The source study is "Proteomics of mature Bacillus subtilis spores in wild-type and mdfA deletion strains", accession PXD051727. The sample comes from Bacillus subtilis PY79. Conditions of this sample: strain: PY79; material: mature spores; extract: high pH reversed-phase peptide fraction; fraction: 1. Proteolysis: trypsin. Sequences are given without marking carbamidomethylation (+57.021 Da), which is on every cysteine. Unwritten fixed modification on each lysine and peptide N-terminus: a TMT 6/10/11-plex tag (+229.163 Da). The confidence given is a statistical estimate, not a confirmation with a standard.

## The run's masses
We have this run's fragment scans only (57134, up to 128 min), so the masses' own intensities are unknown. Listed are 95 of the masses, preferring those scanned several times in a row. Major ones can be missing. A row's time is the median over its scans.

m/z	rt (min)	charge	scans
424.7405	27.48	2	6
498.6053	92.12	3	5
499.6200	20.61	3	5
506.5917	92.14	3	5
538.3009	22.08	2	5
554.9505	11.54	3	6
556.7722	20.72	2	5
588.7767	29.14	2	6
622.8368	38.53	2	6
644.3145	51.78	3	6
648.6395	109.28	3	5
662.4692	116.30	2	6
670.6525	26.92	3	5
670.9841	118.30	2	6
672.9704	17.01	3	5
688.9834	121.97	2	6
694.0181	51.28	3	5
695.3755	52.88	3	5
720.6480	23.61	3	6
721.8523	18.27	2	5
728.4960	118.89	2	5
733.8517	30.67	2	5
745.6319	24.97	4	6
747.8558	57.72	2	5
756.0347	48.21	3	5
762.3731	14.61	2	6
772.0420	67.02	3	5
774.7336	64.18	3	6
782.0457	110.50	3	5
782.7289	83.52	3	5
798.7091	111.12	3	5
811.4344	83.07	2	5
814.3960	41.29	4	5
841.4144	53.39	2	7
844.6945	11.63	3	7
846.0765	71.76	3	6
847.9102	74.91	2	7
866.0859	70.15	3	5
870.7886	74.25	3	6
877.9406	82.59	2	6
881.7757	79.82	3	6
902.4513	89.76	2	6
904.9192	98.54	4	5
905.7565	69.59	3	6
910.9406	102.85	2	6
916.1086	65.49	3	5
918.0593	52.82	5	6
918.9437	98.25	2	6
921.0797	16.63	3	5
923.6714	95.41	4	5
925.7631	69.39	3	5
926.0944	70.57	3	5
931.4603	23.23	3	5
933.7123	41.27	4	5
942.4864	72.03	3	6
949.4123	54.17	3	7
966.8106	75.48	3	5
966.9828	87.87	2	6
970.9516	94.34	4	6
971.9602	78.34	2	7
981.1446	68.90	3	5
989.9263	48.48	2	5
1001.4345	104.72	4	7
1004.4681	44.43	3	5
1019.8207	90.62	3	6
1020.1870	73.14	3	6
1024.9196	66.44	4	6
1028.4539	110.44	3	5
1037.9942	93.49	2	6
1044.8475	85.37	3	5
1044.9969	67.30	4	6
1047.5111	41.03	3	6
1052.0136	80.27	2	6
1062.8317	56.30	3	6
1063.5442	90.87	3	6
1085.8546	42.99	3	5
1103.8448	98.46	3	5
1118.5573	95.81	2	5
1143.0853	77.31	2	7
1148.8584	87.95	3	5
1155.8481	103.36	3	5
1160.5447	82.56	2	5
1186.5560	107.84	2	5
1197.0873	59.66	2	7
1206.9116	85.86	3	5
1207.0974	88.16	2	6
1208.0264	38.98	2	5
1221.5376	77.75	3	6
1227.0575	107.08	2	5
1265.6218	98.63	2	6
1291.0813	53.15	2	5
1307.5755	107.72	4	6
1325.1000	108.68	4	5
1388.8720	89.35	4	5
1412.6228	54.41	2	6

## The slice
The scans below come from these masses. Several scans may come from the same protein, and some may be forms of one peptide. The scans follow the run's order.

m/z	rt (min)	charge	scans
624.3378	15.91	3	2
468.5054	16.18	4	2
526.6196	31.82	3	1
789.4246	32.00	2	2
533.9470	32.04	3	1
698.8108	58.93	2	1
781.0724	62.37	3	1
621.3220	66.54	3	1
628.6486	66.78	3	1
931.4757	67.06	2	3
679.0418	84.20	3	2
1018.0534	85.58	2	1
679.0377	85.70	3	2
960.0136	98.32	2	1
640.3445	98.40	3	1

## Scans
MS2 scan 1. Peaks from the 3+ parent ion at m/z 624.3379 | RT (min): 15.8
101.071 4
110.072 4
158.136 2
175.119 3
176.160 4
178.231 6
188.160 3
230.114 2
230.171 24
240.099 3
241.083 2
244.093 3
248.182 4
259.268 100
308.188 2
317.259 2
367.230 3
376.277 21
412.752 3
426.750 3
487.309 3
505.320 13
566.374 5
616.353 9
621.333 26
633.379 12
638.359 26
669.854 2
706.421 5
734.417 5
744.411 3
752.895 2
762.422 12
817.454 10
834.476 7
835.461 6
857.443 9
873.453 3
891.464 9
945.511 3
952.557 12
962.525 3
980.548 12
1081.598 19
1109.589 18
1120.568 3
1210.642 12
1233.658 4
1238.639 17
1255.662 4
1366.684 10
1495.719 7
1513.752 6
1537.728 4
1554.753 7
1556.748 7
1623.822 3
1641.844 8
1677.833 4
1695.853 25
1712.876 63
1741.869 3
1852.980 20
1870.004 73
Marked peaks: y1 +K at 376.277; y2 +E at 505.320; y3 +Q at 633.379; y4 +E at 762.422; y5 +E at 891.464; y7 +TQ at 1120.568; y8 +L at 1233.658; y10^2 +RD at 752.895; b1 +H at 367.230; b3 +RD at 638.359; b5^2 +LT at 426.750; b6 +Q at 980.548; b7 +E at 1109.589; b8 +E at 1238.639; b9 +Q at 1366.684; y2-H2O at 487.309; y3-NH3 at 616.353; y3-H2O^2 at 308.188; y4-H2O at 744.411; y5-H2O at 873.453; b3-NH3 at 621.333; b4-NH3 at 734.417; b5-H2O at 834.476; b5-NH3 at 835.461; a6 at 952.557; a7 at 1081.598; a8 at 1210.642; imm. Q at 101.071; imm. H at 110.072; tag ion at 230.171
Match: HRDLTQEEQEK (confidence 99%)
Source protein: Glutamate--tRNA ligase (gltX, P22250)

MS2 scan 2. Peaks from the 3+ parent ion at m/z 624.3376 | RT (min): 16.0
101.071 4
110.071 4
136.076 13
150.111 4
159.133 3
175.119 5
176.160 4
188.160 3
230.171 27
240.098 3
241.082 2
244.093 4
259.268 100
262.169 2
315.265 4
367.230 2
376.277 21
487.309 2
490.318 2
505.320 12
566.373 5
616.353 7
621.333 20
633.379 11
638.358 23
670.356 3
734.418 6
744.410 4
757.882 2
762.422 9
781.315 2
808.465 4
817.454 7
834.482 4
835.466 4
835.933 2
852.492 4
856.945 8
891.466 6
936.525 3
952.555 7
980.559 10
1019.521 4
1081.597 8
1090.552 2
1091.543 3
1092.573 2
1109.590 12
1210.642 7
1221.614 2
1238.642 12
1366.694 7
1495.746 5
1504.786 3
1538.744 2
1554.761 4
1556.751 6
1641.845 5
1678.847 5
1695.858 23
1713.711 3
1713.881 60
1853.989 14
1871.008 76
The same precursor as scan 1 and at about the same time. Shared peaks include that scan's b7, b8, b9, y1, y2, y3, y4 and y5.
Marked peaks: y1 +K at 376.277; y2 +E at 505.320; y3 +Q at 633.379; y4 +E at 762.422; y5 +E at 891.466; y6 +Q at 1019.521; y10 at 1504.786; b1 +H at 367.230; b2^2 +R at 262.169; b3 +D at 638.358; b5 +LT at 852.492; b6 +Q at 980.559; b7 +E at 1109.590; b8 +E at 1238.642; b9 +Q at 1366.694; b10 +E at 1495.746; y2-H2O at 487.309; y3-NH3 at 616.353; y4-H2O at 744.410; b3-NH3 at 621.333; b4-NH3 at 734.418; b5-H2O at 834.482; b5-NH3 at 835.466; b7-NH3 at 1092.573; b8-NH3 at 1221.614; a6 at 952.555; a7 at 1081.597; a8 at 1210.642; prec at 1871.008; imm. Q at 101.071; imm. H at 110.071; tag ion at 230.171
Match: HRDLTQEEQEK (confidence 99%)
Source protein: Glutamate--tRNA ligase (gltX, P22250)

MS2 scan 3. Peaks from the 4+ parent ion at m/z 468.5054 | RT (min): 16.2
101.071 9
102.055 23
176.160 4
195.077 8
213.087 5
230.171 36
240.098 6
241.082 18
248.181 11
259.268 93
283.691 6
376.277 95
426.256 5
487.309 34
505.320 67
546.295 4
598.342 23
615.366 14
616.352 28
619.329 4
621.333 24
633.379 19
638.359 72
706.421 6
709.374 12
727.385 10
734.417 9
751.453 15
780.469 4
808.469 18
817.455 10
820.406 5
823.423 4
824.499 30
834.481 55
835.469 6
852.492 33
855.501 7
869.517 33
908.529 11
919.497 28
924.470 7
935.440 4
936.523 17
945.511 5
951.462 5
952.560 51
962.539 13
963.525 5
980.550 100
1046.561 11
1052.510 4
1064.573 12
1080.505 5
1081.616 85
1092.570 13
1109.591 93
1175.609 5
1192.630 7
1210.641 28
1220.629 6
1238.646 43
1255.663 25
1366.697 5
The same neutral mass as scan 1, in a different charge state and at about the same time. Shared peaks include scan 1's b3, b6, b7, b8, b9, y1, y2 and y3.
Marked peaks: y1 +K at 376.277; y2 +E at 505.320; y3 +Q at 633.379; b3 +HRD at 638.359; b5 +LT at 852.492; b6 +Q at 980.550; b7 +E at 1109.591; b8 +E at 1238.646; b9 +Q at 1366.697; y2-H2O at 487.309; y3-H2O at 615.366; y3-NH3 at 616.352; b3-NH3 at 621.333; b4-NH3 at 734.417; b5-H2O at 834.481; b5-NH3 at 835.469; b6-H2O at 962.539; b6-NH3 at 963.525; b7-NH3 at 1092.570; b7-H2O^2 at 546.295; b8-H2O at 1220.629; a5 at 824.499; a6 at 952.560; a8 at 1210.641; imm. Q at 101.071; imm. E at 102.055; tag ion at 230.171
Match: HRDLTQEEQEK (confidence 99%)
Source protein: Glutamate--tRNA ligase (gltX, P22250)

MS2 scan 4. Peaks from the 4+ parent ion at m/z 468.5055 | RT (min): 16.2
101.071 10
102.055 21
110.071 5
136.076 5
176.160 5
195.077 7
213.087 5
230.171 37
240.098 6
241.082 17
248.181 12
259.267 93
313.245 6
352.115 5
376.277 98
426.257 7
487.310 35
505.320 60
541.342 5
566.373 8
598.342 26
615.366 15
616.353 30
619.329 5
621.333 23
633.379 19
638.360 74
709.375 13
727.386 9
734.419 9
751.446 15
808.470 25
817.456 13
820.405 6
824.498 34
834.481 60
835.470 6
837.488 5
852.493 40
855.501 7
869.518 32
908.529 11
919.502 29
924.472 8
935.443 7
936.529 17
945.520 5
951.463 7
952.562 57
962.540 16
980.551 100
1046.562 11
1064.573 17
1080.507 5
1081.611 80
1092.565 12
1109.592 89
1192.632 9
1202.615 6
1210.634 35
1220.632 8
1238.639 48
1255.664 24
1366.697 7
Same precursor as scan 3 and at about the same time. Shared peaks include that scan's b5, b6, b7, b8, b9, y1, y2 and y3.
Marked peaks: y1 +K at 376.277; y2 +E at 505.320; y3 +Q at 633.379; b3 +HRD at 638.360; b4 +L at 751.446; b5 +T at 852.493; b6 +Q at 980.551; b7 +E at 1109.592; b8 +E at 1238.639; b9 +Q at 1366.697; y2-H2O at 487.310; y3-H2O at 615.366; y3-NH3 at 616.353; b3-NH3 at 621.333; b4-NH3 at 734.419; b5-H2O at 834.481; b5-NH3 at 835.470; b6-H2O at 962.540; b7-NH3 at 1092.565; b8-H2O at 1220.632; a5 at 824.498; a6 at 952.562; imm. Q at 101.071; imm. E at 102.055; imm. H at 110.071; tag ion at 230.171
Match: HRDLTQEEQEK (confidence 99%)
Source protein: Glutamate--tRNA ligase (gltX, P22250)

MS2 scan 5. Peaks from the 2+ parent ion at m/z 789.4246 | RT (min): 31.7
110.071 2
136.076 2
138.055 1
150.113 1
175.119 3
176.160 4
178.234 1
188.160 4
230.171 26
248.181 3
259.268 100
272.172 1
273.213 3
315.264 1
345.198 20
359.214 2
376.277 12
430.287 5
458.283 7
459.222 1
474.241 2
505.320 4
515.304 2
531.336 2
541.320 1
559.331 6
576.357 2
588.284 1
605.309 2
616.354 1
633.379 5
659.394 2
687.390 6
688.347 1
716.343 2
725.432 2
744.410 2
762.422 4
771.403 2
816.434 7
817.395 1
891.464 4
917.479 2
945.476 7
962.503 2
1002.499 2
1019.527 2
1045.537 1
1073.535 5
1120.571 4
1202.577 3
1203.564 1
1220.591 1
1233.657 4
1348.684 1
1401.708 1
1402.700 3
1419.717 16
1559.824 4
Against scan 2, the neutral mass is about 293.16 Da lighter. Recurring here: scan 2's y1, y2, y3, y4, y5 and y6. Shifted by that mass: that scan's b3 to 345.198 (b1 here), b5 to 559.331 (b3 here), b6 to 687.390 (b4 here), b7 to 816.434 (b5 here), b8 to 945.476 (b6 here).
Marked peaks: y1 +K at 376.277; y2 +E at 505.320; y3 +Q at 633.379; y4 +E at 762.422; y5 +E at 891.464; y6 +Q at 1019.527; y7 +T at 1120.571; y8 +L at 1233.657; b1 +D at 345.198; b2 +L at 458.283; b3 +T at 559.331; b4 +Q at 687.390; b5 +E at 816.434; b6 +E at 945.476; b7 +Q at 1073.535; b8 +E at 1202.577; y3-NH3 at 616.354; y4-H2O at 744.410; y6-NH3 at 1002.499; b3-H2O at 541.320; a2 at 430.287; a3 at 531.336; a4 at 659.394; a6 at 917.479; a7 at 1045.537; tag ion at 230.171
Match: DLTQEEQEK (confidence 99%)
Source protein: Glutamate--tRNA ligase (gltX, P22250)

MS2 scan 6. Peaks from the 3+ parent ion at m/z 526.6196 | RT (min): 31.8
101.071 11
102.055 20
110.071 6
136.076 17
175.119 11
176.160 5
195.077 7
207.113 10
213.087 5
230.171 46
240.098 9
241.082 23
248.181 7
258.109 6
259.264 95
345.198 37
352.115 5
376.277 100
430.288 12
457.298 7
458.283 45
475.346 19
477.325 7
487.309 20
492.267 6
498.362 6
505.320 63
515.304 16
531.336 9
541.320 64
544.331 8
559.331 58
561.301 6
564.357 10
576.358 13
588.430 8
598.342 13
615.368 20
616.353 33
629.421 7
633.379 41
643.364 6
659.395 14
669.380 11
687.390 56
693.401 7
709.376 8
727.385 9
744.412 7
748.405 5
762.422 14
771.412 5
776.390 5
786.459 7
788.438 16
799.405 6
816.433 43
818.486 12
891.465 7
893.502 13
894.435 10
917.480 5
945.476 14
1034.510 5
Same neutral mass as scan 5, in a different charge state and at about the same time. Recurring here: that scan's b4, b5, b6, y1, y2, y3, y4 and y5.
Marked peaks: y1 +K at 376.277; y2 +E at 505.320; y3 +Q at 633.379; y4 +E at 762.422; y5 +E at 891.465; b1 +D at 345.198; b2 +L at 458.283; b3 +T at 559.331; b4 +Q at 687.390; b5 +E at 816.433; b6 +E at 945.476; y2-H2O at 487.309; y3-H2O at 615.368; y3-NH3 at 616.353; y4-H2O at 744.412; b3-H2O at 541.320; b4-H2O at 669.380; b5-NH3 at 799.405; a2 at 430.288; a3 at 531.336; a4 at 659.395; a5 at 788.438; a6 at 917.480; int. QE-H2O at 240.098; int. QE at 258.109; imm. Q at 101.071; imm. E at 102.055; tag ion at 230.171
Match: DLTQEEQEK (confidence 99%)
Source protein: Glutamate--tRNA ligase (gltX, P22250)

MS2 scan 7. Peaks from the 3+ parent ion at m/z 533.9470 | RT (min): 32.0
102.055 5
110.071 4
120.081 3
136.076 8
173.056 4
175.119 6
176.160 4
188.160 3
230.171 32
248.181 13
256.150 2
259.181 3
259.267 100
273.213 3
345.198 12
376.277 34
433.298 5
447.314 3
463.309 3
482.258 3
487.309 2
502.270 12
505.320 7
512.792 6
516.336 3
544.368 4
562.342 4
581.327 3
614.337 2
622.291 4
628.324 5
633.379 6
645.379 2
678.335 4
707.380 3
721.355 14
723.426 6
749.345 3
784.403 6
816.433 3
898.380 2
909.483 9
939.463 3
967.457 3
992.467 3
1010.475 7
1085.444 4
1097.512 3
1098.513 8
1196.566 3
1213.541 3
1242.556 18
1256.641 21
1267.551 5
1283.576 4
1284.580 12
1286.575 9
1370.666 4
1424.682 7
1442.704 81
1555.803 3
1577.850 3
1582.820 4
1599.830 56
Marked peaks: y1 +K at 376.277; y2 +E at 505.320; y3 +Q at 633.379; y4 +E(na) at 784.403; y8^2 at 628.324; b1 +D at 345.198; b5 at 816.433; b6 +E(na) at 967.457; y2-H2O at 487.309; a6 at 939.463; prec at 1599.830; imm. E at 102.055; tag ion at 230.171
Match: DLTQEEQEK + a sodium ion in place of a proton (+21.982 Da) (site open) (confidence 40%) / anything else (confidence 60%)
Source protein: Glutamate--tRNA ligase (gltX, P22250), if the peptide is right

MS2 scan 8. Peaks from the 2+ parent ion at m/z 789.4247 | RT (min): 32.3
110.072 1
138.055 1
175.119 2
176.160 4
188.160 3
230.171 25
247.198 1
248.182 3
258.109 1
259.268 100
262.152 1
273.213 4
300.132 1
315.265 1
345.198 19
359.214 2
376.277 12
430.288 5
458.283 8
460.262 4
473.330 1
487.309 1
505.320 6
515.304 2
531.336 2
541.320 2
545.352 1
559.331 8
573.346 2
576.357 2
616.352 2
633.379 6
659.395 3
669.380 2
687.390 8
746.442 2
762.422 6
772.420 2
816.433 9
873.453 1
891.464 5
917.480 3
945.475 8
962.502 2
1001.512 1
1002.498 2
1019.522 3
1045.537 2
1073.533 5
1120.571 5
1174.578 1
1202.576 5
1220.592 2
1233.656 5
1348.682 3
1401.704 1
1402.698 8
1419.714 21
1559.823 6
The same precursor as scan 5. The peaks in common include that scan's y1, y2, y3, y4, y5, y6, y7 and y8.
Marked peaks: y1 +K at 376.277; y2 +E at 505.320; y3 +Q at 633.379; y4 +E at 762.422; y5 +E at 891.464; y6 +Q at 1019.522; y7 +T at 1120.571; y8 +L at 1233.656; b1 +D at 345.198; b2 +L at 458.283; b3 +T at 559.331; b4 +Q at 687.390; b5 +E at 816.433; b6 +E at 945.475; b7 +Q at 1073.533; b8 +E at 1202.576; y2-H2O at 487.309; y3-NH3 at 616.352; y5-H2O at 873.453; y6-H2O at 1001.512; y6-NH3 at 1002.498; b3-H2O at 541.320; b4-H2O at 669.380; a2 at 430.288; a3 at 531.336; a4 at 659.395; a6 at 917.480; a7 at 1045.537; a8 at 1174.578; tag ion at 230.171
Match: DLTQEEQEK (confidence 99%)
Source protein: Glutamate--tRNA ligase (gltX, P22250)

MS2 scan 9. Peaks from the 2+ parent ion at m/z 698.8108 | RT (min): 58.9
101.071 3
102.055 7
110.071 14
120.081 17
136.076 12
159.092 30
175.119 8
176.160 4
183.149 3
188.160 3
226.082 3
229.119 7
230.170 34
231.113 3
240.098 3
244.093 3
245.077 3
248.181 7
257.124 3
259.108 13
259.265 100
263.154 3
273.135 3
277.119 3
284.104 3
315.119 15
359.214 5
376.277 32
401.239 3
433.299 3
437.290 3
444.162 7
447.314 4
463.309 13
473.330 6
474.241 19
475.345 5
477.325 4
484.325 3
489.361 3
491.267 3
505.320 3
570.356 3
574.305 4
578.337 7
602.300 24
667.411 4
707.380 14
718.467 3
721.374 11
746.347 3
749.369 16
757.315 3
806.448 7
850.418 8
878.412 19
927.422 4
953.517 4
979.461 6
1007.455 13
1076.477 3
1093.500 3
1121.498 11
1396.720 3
Marked peaks: b1 +E at 359.214; b2 +D at 474.241; b3 +Q at 602.300; b4 +F at 749.369; b5 +E at 878.412; b6 +E at 1007.455; b7 +N at 1121.498; a3 at 574.305; a4 at 721.374; a5 at 850.418; a6 at 979.461; a7 at 1093.500; imm. Q at 101.071; imm. E at 102.055; imm. F at 120.081; imm. W at 159.092; tag ion at 230.170
Match: EDQFEENWA (confidence 80%) / anything else (confidence 20%)
Source protein: Uncharacterized protein YusI (yusI, O32175), if the peptide is right

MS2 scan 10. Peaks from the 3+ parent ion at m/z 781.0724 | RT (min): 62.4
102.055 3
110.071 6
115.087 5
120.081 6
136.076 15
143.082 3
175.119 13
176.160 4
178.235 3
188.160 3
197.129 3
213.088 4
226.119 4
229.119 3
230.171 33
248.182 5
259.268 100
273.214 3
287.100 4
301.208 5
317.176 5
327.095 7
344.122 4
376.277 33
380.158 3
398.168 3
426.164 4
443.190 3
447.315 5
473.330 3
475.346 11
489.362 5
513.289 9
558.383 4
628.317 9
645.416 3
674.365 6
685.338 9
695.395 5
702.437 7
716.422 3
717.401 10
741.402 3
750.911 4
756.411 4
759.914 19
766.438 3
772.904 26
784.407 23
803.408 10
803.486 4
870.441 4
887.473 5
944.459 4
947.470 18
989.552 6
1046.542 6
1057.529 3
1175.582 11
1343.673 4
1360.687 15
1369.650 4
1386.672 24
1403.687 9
Marked peaks: y1 +K at 376.277; y2 +V at 475.346; y5 +GSM(ox) at 766.438; b1 +A at 301.208; b3 +PN(deam) at 513.289; b4 +N(deam) at 628.317; b5 +G at 685.338; b6 +V at 784.407; b7 +Y at 947.470; b8 +V at 1046.542; b9 +E at 1175.582; y3-CH4SO at 558.383; y4-CH4SO at 645.416; y5-CH4SO at 702.437; y6-CH4SO at 803.486; y8-CH4SO at 989.552; a1 at 273.214; a6 at 756.411; imm. E at 102.055; imm. Y at 136.076; tag ion at 230.171
Match: APN(deam)N(deam)GVYVEIGETGSM(ox)VK (confidence 98%)
Source protein: Uncharacterized protein YjzC (yjzC, O34585)

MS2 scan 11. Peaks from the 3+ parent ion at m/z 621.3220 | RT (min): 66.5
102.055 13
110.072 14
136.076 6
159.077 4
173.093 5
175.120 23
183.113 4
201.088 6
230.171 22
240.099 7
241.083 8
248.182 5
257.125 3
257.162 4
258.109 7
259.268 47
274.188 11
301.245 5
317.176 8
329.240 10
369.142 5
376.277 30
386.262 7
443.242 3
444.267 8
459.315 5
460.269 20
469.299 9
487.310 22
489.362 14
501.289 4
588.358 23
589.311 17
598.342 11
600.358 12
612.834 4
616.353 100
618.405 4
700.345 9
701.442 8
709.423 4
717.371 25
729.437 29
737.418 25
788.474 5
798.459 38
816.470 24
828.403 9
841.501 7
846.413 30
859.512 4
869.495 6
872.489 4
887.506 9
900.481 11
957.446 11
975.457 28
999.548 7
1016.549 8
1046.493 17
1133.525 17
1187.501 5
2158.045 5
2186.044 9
Marked peaks: y1 +R at 175.120; y2 +V at 274.188; y3 +W at 460.269; y4 +E at 589.311; y5 +Q at 717.371; y6 +E at 846.413; y7 +E at 975.457; y8 +A at 1046.493; y9 +S at 1133.525; b1 +V at 329.240; b2 +G at 386.262; b3 +T at 487.310; b4 +E at 616.353; b5 +L at 729.437; b6 +S at 816.470; b7 +A at 887.506; b8 +E at 1016.549; y2-NH3 at 257.162; y3-NH3 at 443.242; y5-NH3 at 700.345; y6-H2O at 828.403; y7-H2O at 957.446; b3-H2O at 469.299; b4-H2O at 598.342; b6-H2O at 798.459; b7-H2O at 869.495; a1 at 301.245; a3 at 459.315; a4 at 588.358; a5 at 701.442; a6 at 788.474; a7 at 859.512; int. GT at 159.077; int. AE-CO at 173.093; int. AE at 201.088; int. EQ-H2O at 240.099; int. EQ at 258.109; imm. E at 102.055; tag ion at 230.171
Match: VGTELSAEEQEWVR (confidence 99%)
Source protein: Glutamate--tRNA ligase (gltX, P22250)
Apparently also in the isolation window: VDGVHYVHLDEDRYEEAVGAELK, charge 5, m/z 621.13; its peaks: y1 at 376.277; b2 at 444.267; y2 at 489.362; b3 at 501.289; b4 at 600.358; y3 at 618.405; b5 at 737.418; b6 at 900.481; b7 at 999.548; b16 at 2186.044

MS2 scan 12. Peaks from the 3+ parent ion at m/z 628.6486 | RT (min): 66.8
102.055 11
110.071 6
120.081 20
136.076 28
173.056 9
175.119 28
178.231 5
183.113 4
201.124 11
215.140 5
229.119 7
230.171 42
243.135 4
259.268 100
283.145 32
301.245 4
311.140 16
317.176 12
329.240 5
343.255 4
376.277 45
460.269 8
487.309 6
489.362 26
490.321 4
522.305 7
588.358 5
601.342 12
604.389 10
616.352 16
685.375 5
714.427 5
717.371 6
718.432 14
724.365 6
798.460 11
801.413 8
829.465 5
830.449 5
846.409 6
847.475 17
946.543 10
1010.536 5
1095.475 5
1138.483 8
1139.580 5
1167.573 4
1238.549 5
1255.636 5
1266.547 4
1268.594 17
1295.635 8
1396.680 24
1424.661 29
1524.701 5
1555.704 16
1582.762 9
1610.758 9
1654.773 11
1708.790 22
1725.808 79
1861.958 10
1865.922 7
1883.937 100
Against scan 11, this peptide measures about 21.98 Da heavier. Recurring here: scan 11's b1, b3, b4, y1, y3, y5 and y6.
Marked peaks: y1 +R at 175.119; y3 +WV at 460.269; y5 +QE at 717.371; y6 +E at 846.409; y10 at 1268.594; y13 +GTE at 1555.704; b1 +V at 329.240; b3 +GT at 487.309; b4 +E at 616.352; b9 at 1167.573; b10 +Q at 1295.635; b12 +EW at 1610.758; y9-NH3 at 1138.483; b6-H2O at 798.460; a1 at 301.245; a4 at 588.358; a9 at 1139.580; a12 at 1582.762; prec at 1883.937; imm. E at 102.055; tag ion at 230.171
Match: VGTELSAEEQEWVR with a sodium ion in place of a proton (+21.982 Da); the site is not settled (confidence 90%)
Source protein: Glutamate--tRNA ligase (gltX, P22250)

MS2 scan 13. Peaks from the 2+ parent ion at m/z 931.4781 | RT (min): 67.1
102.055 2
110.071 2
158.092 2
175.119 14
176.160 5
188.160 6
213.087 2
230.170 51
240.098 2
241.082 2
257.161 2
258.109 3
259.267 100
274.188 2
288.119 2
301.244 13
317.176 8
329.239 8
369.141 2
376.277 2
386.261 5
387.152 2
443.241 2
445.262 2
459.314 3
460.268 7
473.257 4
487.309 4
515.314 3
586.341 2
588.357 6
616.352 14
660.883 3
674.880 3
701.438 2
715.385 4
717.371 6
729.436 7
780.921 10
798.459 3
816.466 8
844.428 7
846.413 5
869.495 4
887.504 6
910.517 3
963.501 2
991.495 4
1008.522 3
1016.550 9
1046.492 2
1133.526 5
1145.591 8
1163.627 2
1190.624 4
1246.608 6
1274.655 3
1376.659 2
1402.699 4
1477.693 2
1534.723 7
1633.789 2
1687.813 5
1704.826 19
The same neutral mass as scan 11, at another charge. Recurring here: scan 11's b8, y1, y2, y3, y5, y6, y8 and y9.
Marked peaks: y1 +R at 175.119; y2 +V at 274.188; y3 +W at 460.268; y5 +QE at 717.371; y6 +E at 846.413; y8 +AE at 1046.492; y9 +S at 1133.526; y10 +L at 1246.608; b1 +V at 329.239; b2 +G at 386.261; b3 +T at 487.309; b4 +E at 616.352; b5 +L at 729.436; b6 +S at 816.466; b7 +A at 887.504; b8 +E at 1016.550; b9 +E at 1145.591; b11 +QE at 1402.699; y1-NH3 at 158.092; y2-NH3 at 257.161; y3-NH3 at 443.241; b6-H2O at 798.459; b7-H2O at 869.495; a1 at 301.244; a3 at 459.314; a4 at 588.357; a5 at 701.438; int. GTE at 288.119; int. EEQ-H2O at 369.141; int. EEQ at 387.152; imm. E at 102.055; tag ion at 230.170
Match: VGTELSAEEQEWVR (confidence 99%)
Source protein: Glutamate--tRNA ligase (gltX, P22250)

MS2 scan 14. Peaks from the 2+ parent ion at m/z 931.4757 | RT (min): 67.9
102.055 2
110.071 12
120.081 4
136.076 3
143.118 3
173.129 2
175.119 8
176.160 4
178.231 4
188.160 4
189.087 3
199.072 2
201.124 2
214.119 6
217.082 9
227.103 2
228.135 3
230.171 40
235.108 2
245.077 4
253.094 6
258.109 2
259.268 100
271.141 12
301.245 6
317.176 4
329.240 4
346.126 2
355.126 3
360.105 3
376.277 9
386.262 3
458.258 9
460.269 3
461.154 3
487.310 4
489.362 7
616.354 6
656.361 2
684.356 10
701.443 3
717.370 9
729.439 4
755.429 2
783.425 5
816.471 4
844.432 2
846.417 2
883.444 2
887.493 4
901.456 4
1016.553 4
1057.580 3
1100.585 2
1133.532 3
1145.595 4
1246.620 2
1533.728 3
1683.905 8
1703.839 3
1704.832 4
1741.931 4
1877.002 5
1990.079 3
The same precursor as scan 13. Shared peaks include scan 13's b8, b9, y1, y3, y5, y6, y9 and y10.
Marked peaks: y1 +R at 175.119; y3 +WV at 460.269; y5 +QE at 717.370; y6 +E at 846.417; y9 +SAE at 1133.532; y10 +L at 1246.620; y13 +GTE at 1533.728; b1 +V at 329.240; b2 +G at 386.262; b3 +T at 487.310; b4 +E at 616.354; b5 +L at 729.439; b6 +S at 816.471; b8 +AE at 1016.553; b9 +E at 1145.595; a1 at 301.245; a5 at 701.443; imm. E at 102.055; tag ion at 230.171
Match: VGTELSAEEQEWVR (confidence 99%)
Source protein: Glutamate--tRNA ligase (gltX, P22250)

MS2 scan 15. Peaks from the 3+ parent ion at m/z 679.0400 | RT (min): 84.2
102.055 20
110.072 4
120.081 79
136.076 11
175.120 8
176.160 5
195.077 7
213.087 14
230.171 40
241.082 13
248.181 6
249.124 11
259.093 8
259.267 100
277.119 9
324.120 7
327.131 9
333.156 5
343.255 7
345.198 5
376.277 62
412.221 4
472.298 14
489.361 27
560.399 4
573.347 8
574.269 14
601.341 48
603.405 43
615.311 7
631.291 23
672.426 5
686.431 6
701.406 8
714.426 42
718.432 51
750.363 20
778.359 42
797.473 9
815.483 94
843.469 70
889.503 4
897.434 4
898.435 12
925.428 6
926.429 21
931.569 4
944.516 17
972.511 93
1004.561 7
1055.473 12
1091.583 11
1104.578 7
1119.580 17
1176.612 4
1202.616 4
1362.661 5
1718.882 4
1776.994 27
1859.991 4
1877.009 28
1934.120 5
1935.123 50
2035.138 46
Marked peaks: y1 +K at 376.277; y2 +I at 489.361; y3 +N at 603.405; y4 +D at 718.432; y5 +P at 815.483; b1 +L at 343.255; b2 +E at 472.298; b3 +E at 601.341; b4 +L at 714.426; b5 +E at 843.469; b6 +E at 972.511; b7 +F at 1119.580; y4-NH3 at 701.406; y5-H2O at 797.473; b8-H2O at 1202.616; a3 at 573.347; a4 at 686.431; a6 at 944.516; a7 at 1091.583; int. PD at 213.087; int. EE-H2O at 241.082; int. FT at 249.124; int. EE at 259.093; int. EF at 277.119; int. PDN at 327.131; imm. E at 102.055; imm. F at 120.081; tag ion at 230.171
Match: LEELEEFTPDNIK (confidence 99%)
Source protein: Glutamate--tRNA ligase (gltX, P22250)

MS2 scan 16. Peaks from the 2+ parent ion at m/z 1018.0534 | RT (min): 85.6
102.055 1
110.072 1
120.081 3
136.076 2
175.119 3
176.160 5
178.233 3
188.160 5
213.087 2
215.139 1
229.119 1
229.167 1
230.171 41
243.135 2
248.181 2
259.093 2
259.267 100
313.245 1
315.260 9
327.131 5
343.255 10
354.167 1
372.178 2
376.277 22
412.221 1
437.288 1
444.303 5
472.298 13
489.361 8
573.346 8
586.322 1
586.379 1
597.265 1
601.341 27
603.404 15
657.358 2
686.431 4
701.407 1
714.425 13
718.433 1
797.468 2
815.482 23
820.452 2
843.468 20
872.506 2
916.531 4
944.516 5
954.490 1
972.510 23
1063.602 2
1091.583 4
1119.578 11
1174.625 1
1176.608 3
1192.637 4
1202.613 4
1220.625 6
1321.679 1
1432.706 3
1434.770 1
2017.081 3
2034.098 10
The same neutral mass as scan 15, in a different charge state. The peaks in common include that scan's b5, b6, b7, y1, y2, y3, y4 and y5.
Marked peaks: y1 +K at 376.277; y2 +I at 489.361; y3 +N at 603.404; y4 +D at 718.433; y5 +P at 815.482; y6 +T at 916.531; y7 +F at 1063.602; y8 +E at 1192.637; y9 +E at 1321.679; y10 +L at 1434.770; b1 +L at 343.255; b2 +E at 472.298; b3 +E at 601.341; b4 +L at 714.425; b5 +E at 843.468; b6 +E at 972.510; b7 +F at 1119.578; b8 +T at 1220.625; b10 +PD at 1432.706; y3-NH3 at 586.379; y4-NH3 at 701.407; y5-H2O at 797.468; y8-H2O at 1174.625; b8-H2O at 1202.613; a1 at 315.260; a2 at 444.303; a3 at 573.346; a4 at 686.431; a6 at 944.516; a7 at 1091.583; int. PD at 213.087; int. EL-CO at 215.139; int. EL at 243.135; int. EE at 259.093; int. PDN at 327.131; int. EEL-H2O at 354.167; int. EEL at 372.178; imm. E at 102.055; imm. F at 120.081; tag ion at 230.171
Match: LEELEEFTPDNIK (confidence 99%)
Source protein: Glutamate--tRNA ligase (gltX, P22250)

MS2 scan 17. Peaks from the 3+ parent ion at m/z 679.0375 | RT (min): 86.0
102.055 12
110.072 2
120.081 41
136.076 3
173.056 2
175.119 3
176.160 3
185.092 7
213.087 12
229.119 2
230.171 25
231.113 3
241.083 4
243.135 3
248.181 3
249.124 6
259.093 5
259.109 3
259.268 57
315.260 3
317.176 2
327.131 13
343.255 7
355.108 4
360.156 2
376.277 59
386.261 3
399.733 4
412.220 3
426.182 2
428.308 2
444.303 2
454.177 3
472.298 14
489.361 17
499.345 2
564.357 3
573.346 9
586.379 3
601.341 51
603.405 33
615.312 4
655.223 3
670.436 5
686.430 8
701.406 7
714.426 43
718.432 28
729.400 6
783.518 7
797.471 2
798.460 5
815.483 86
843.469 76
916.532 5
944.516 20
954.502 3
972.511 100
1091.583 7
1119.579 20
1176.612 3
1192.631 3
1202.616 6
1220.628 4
Same neutral mass as scan 16, at another charge and at about the same time. The peaks in common include that scan's b7, b8, y1, y2, y3, y4, y5 and y6.
Marked peaks: y1 +K at 376.277; y2 +I at 489.361; y3 +N at 603.405; y4 +D at 718.432; y5 +P at 815.483; y6 +T at 916.532; b1 +L at 343.255; b2 +E at 472.298; b3 +E at 601.341; b4 +L at 714.426; b5 +E at 843.469; b6 +E at 972.511; b7 +F at 1119.579; b8 +T at 1220.628; y3-NH3 at 586.379; y4-NH3 at 701.406; y5-H2O at 797.471; y5-NH3 at 798.460; y5-NH3^2 at 399.733; b6-H2O at 954.502; b8-H2O at 1202.616; a1 at 315.260; a2 at 444.303; a3 at 573.346; a4 at 686.430; a6 at 944.516; a7 at 1091.583; a8 at 1192.631; int. PD-CO at 185.092; int. PD at 213.087; int. FT-H2O at 231.113; int. EE-H2O at 241.083; int. EL at 243.135; int. FT at 249.124; int. EE at 259.093; int. PDN at 327.131; imm. E at 102.055; imm. F at 120.081; tag ion at 230.171
Match: LEELEEFTPDNIK (confidence 99%)
Source protein: Glutamate--tRNA ligase (gltX, P22250)

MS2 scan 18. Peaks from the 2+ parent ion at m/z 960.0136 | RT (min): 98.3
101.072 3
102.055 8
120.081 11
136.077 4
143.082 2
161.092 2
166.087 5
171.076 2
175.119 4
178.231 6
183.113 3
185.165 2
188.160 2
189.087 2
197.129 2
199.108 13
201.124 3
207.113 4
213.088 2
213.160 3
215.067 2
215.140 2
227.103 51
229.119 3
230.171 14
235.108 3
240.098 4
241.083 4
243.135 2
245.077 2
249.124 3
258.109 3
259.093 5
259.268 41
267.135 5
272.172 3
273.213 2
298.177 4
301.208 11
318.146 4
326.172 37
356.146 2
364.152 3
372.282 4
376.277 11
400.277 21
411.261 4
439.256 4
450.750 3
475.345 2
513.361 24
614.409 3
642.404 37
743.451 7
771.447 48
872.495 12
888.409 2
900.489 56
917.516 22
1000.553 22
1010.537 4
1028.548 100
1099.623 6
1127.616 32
Marked peaks: y1 +F at 166.087; y2 +T at 267.135; b1 +A at 301.208; b2 +V at 400.277; b3 +L at 513.361; b4 +E at 642.404; b5 +E at 771.447; b6 +E at 900.489; b7 +Q at 1028.548; b8 +V at 1127.616; y2-H2O at 249.124; b7-H2O at 1010.537; a1 at 273.213; a2 at 372.282; a4 at 614.409; a5 at 743.451; a6 at 872.495; a7 at 1000.553; a8 at 1099.623; int. ST-CO at 161.092; int. ST-H2O at 171.076; int. LS-H2O at 183.113; int. VL-CO at 185.165; int. ST at 189.087; int. VP at 197.129; int. PE-CO at 199.108; int. LS at 201.124; int. VL at 213.160; int. LE-CO at 215.140; int. PE at 227.103; int. EV at 229.119; int. EQ-H2O at 240.098; int. EE-H2O at 241.083; int. LE at 243.135; int. EQ at 258.109; int. EE at 259.093; int. VPE at 326.172; int. PEVL at 439.256; imm. Q at 101.072; imm. E at 102.055; imm. F at 120.081; tag ion at 230.171
Match: AVLEEEQVPEVLSTF (confidence 99%)
Source protein: Glutamate--tRNA ligase (gltX, P22250)

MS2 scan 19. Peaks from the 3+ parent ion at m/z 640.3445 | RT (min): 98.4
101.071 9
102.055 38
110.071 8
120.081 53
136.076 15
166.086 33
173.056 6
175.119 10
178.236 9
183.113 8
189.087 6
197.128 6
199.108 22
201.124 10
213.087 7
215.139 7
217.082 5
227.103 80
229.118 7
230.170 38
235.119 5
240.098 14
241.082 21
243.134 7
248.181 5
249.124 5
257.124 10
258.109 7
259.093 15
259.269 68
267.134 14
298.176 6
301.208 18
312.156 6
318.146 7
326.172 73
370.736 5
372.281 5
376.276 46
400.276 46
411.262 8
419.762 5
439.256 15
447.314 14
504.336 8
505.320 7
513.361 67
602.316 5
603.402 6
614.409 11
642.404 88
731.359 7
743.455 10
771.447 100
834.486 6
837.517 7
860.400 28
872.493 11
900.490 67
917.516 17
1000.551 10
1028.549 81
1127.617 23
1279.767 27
The same neutral mass as scan 18, in a different charge state and at about the same time. Recurring here: scan 18's b3, b4, b5, b6, b7, b8, y1 and y2.
Marked peaks: y1 +F at 166.086; y2 +T at 267.134; b1 +A at 301.208; b2 +V at 400.276; b3 +L at 513.361; b4 +E at 642.404; b5 +E at 771.447; b6 +E at 900.490; b7 +Q at 1028.549; b8 +V at 1127.617; y2-H2O at 249.124; a2 at 372.281; a4 at 614.409; a5 at 743.455; a6 at 872.493; a7 at 1000.551; int. LS-H2O at 183.113; int. ST at 189.087; int. VP at 197.128; int. PE-CO at 199.108; int. LS at 201.124; int. LE-CO at 215.139; int. PE at 227.103; int. EV at 229.118; int. EQ-H2O at 240.098; int. EE-H2O at 241.082; int. LE at 243.134; int. EQ at 258.109; int. EE at 259.093; int. VPE at 326.172; int. PEVL at 439.256; imm. Q at 101.071; imm. E at 102.055; imm. F at 120.081; tag ion at 230.170
Match: AVLEEEQVPEVLSTF (confidence 99%)
Source protein: Glutamate--tRNA ligase (gltX, P22250)

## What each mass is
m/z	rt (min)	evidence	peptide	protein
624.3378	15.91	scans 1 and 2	HRDLTQEEQEK	gltX
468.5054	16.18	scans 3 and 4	HRDLTQEEQEK	gltX
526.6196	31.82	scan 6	DLTQEEQEK	gltX
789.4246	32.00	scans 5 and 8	DLTQEEQEK	gltX
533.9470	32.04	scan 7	DLTQEEQEK + a sodium ion in place of a proton (+21.982 Da) (site open) (only a guess)	gltX, if the peptide is right
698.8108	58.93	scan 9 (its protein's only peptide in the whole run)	EDQFEENWA (uncertain)	yusI, if the peptide is right (rests on one peptide)
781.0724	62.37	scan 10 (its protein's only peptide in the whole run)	APN(deam)N(deam)GVYVEIGETGSM(ox)VK	yjzC (rests on one peptide)
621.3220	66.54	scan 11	VGTELSAEEQEWVR	gltX
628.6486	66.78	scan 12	VGTELSAEEQEWVR, carrying a sodium ion in place of a proton (+21.982 Da) at an undetermined site	gltX
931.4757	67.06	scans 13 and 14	VGTELSAEEQEWVR	gltX
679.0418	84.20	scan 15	LEELEEFTPDNIK	gltX
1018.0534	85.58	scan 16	LEELEEFTPDNIK	gltX
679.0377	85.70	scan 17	LEELEEFTPDNIK	gltX
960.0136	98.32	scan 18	AVLEEEQVPEVLSTF	gltX
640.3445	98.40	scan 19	AVLEEEQVPEVLSTF	gltX

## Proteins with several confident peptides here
- Scans 1, 2, 3, 4, 5, 6, 8, 11, 12, 13, 14, 15, 16, 17, 18 and 19: 5 peptides of Glutamate--tRNA ligase (gltX, P22250). These scans cover residues 135-145, 351-364, 400-414 and 418-430 of its 483 residues. Scan 7 may belong here too.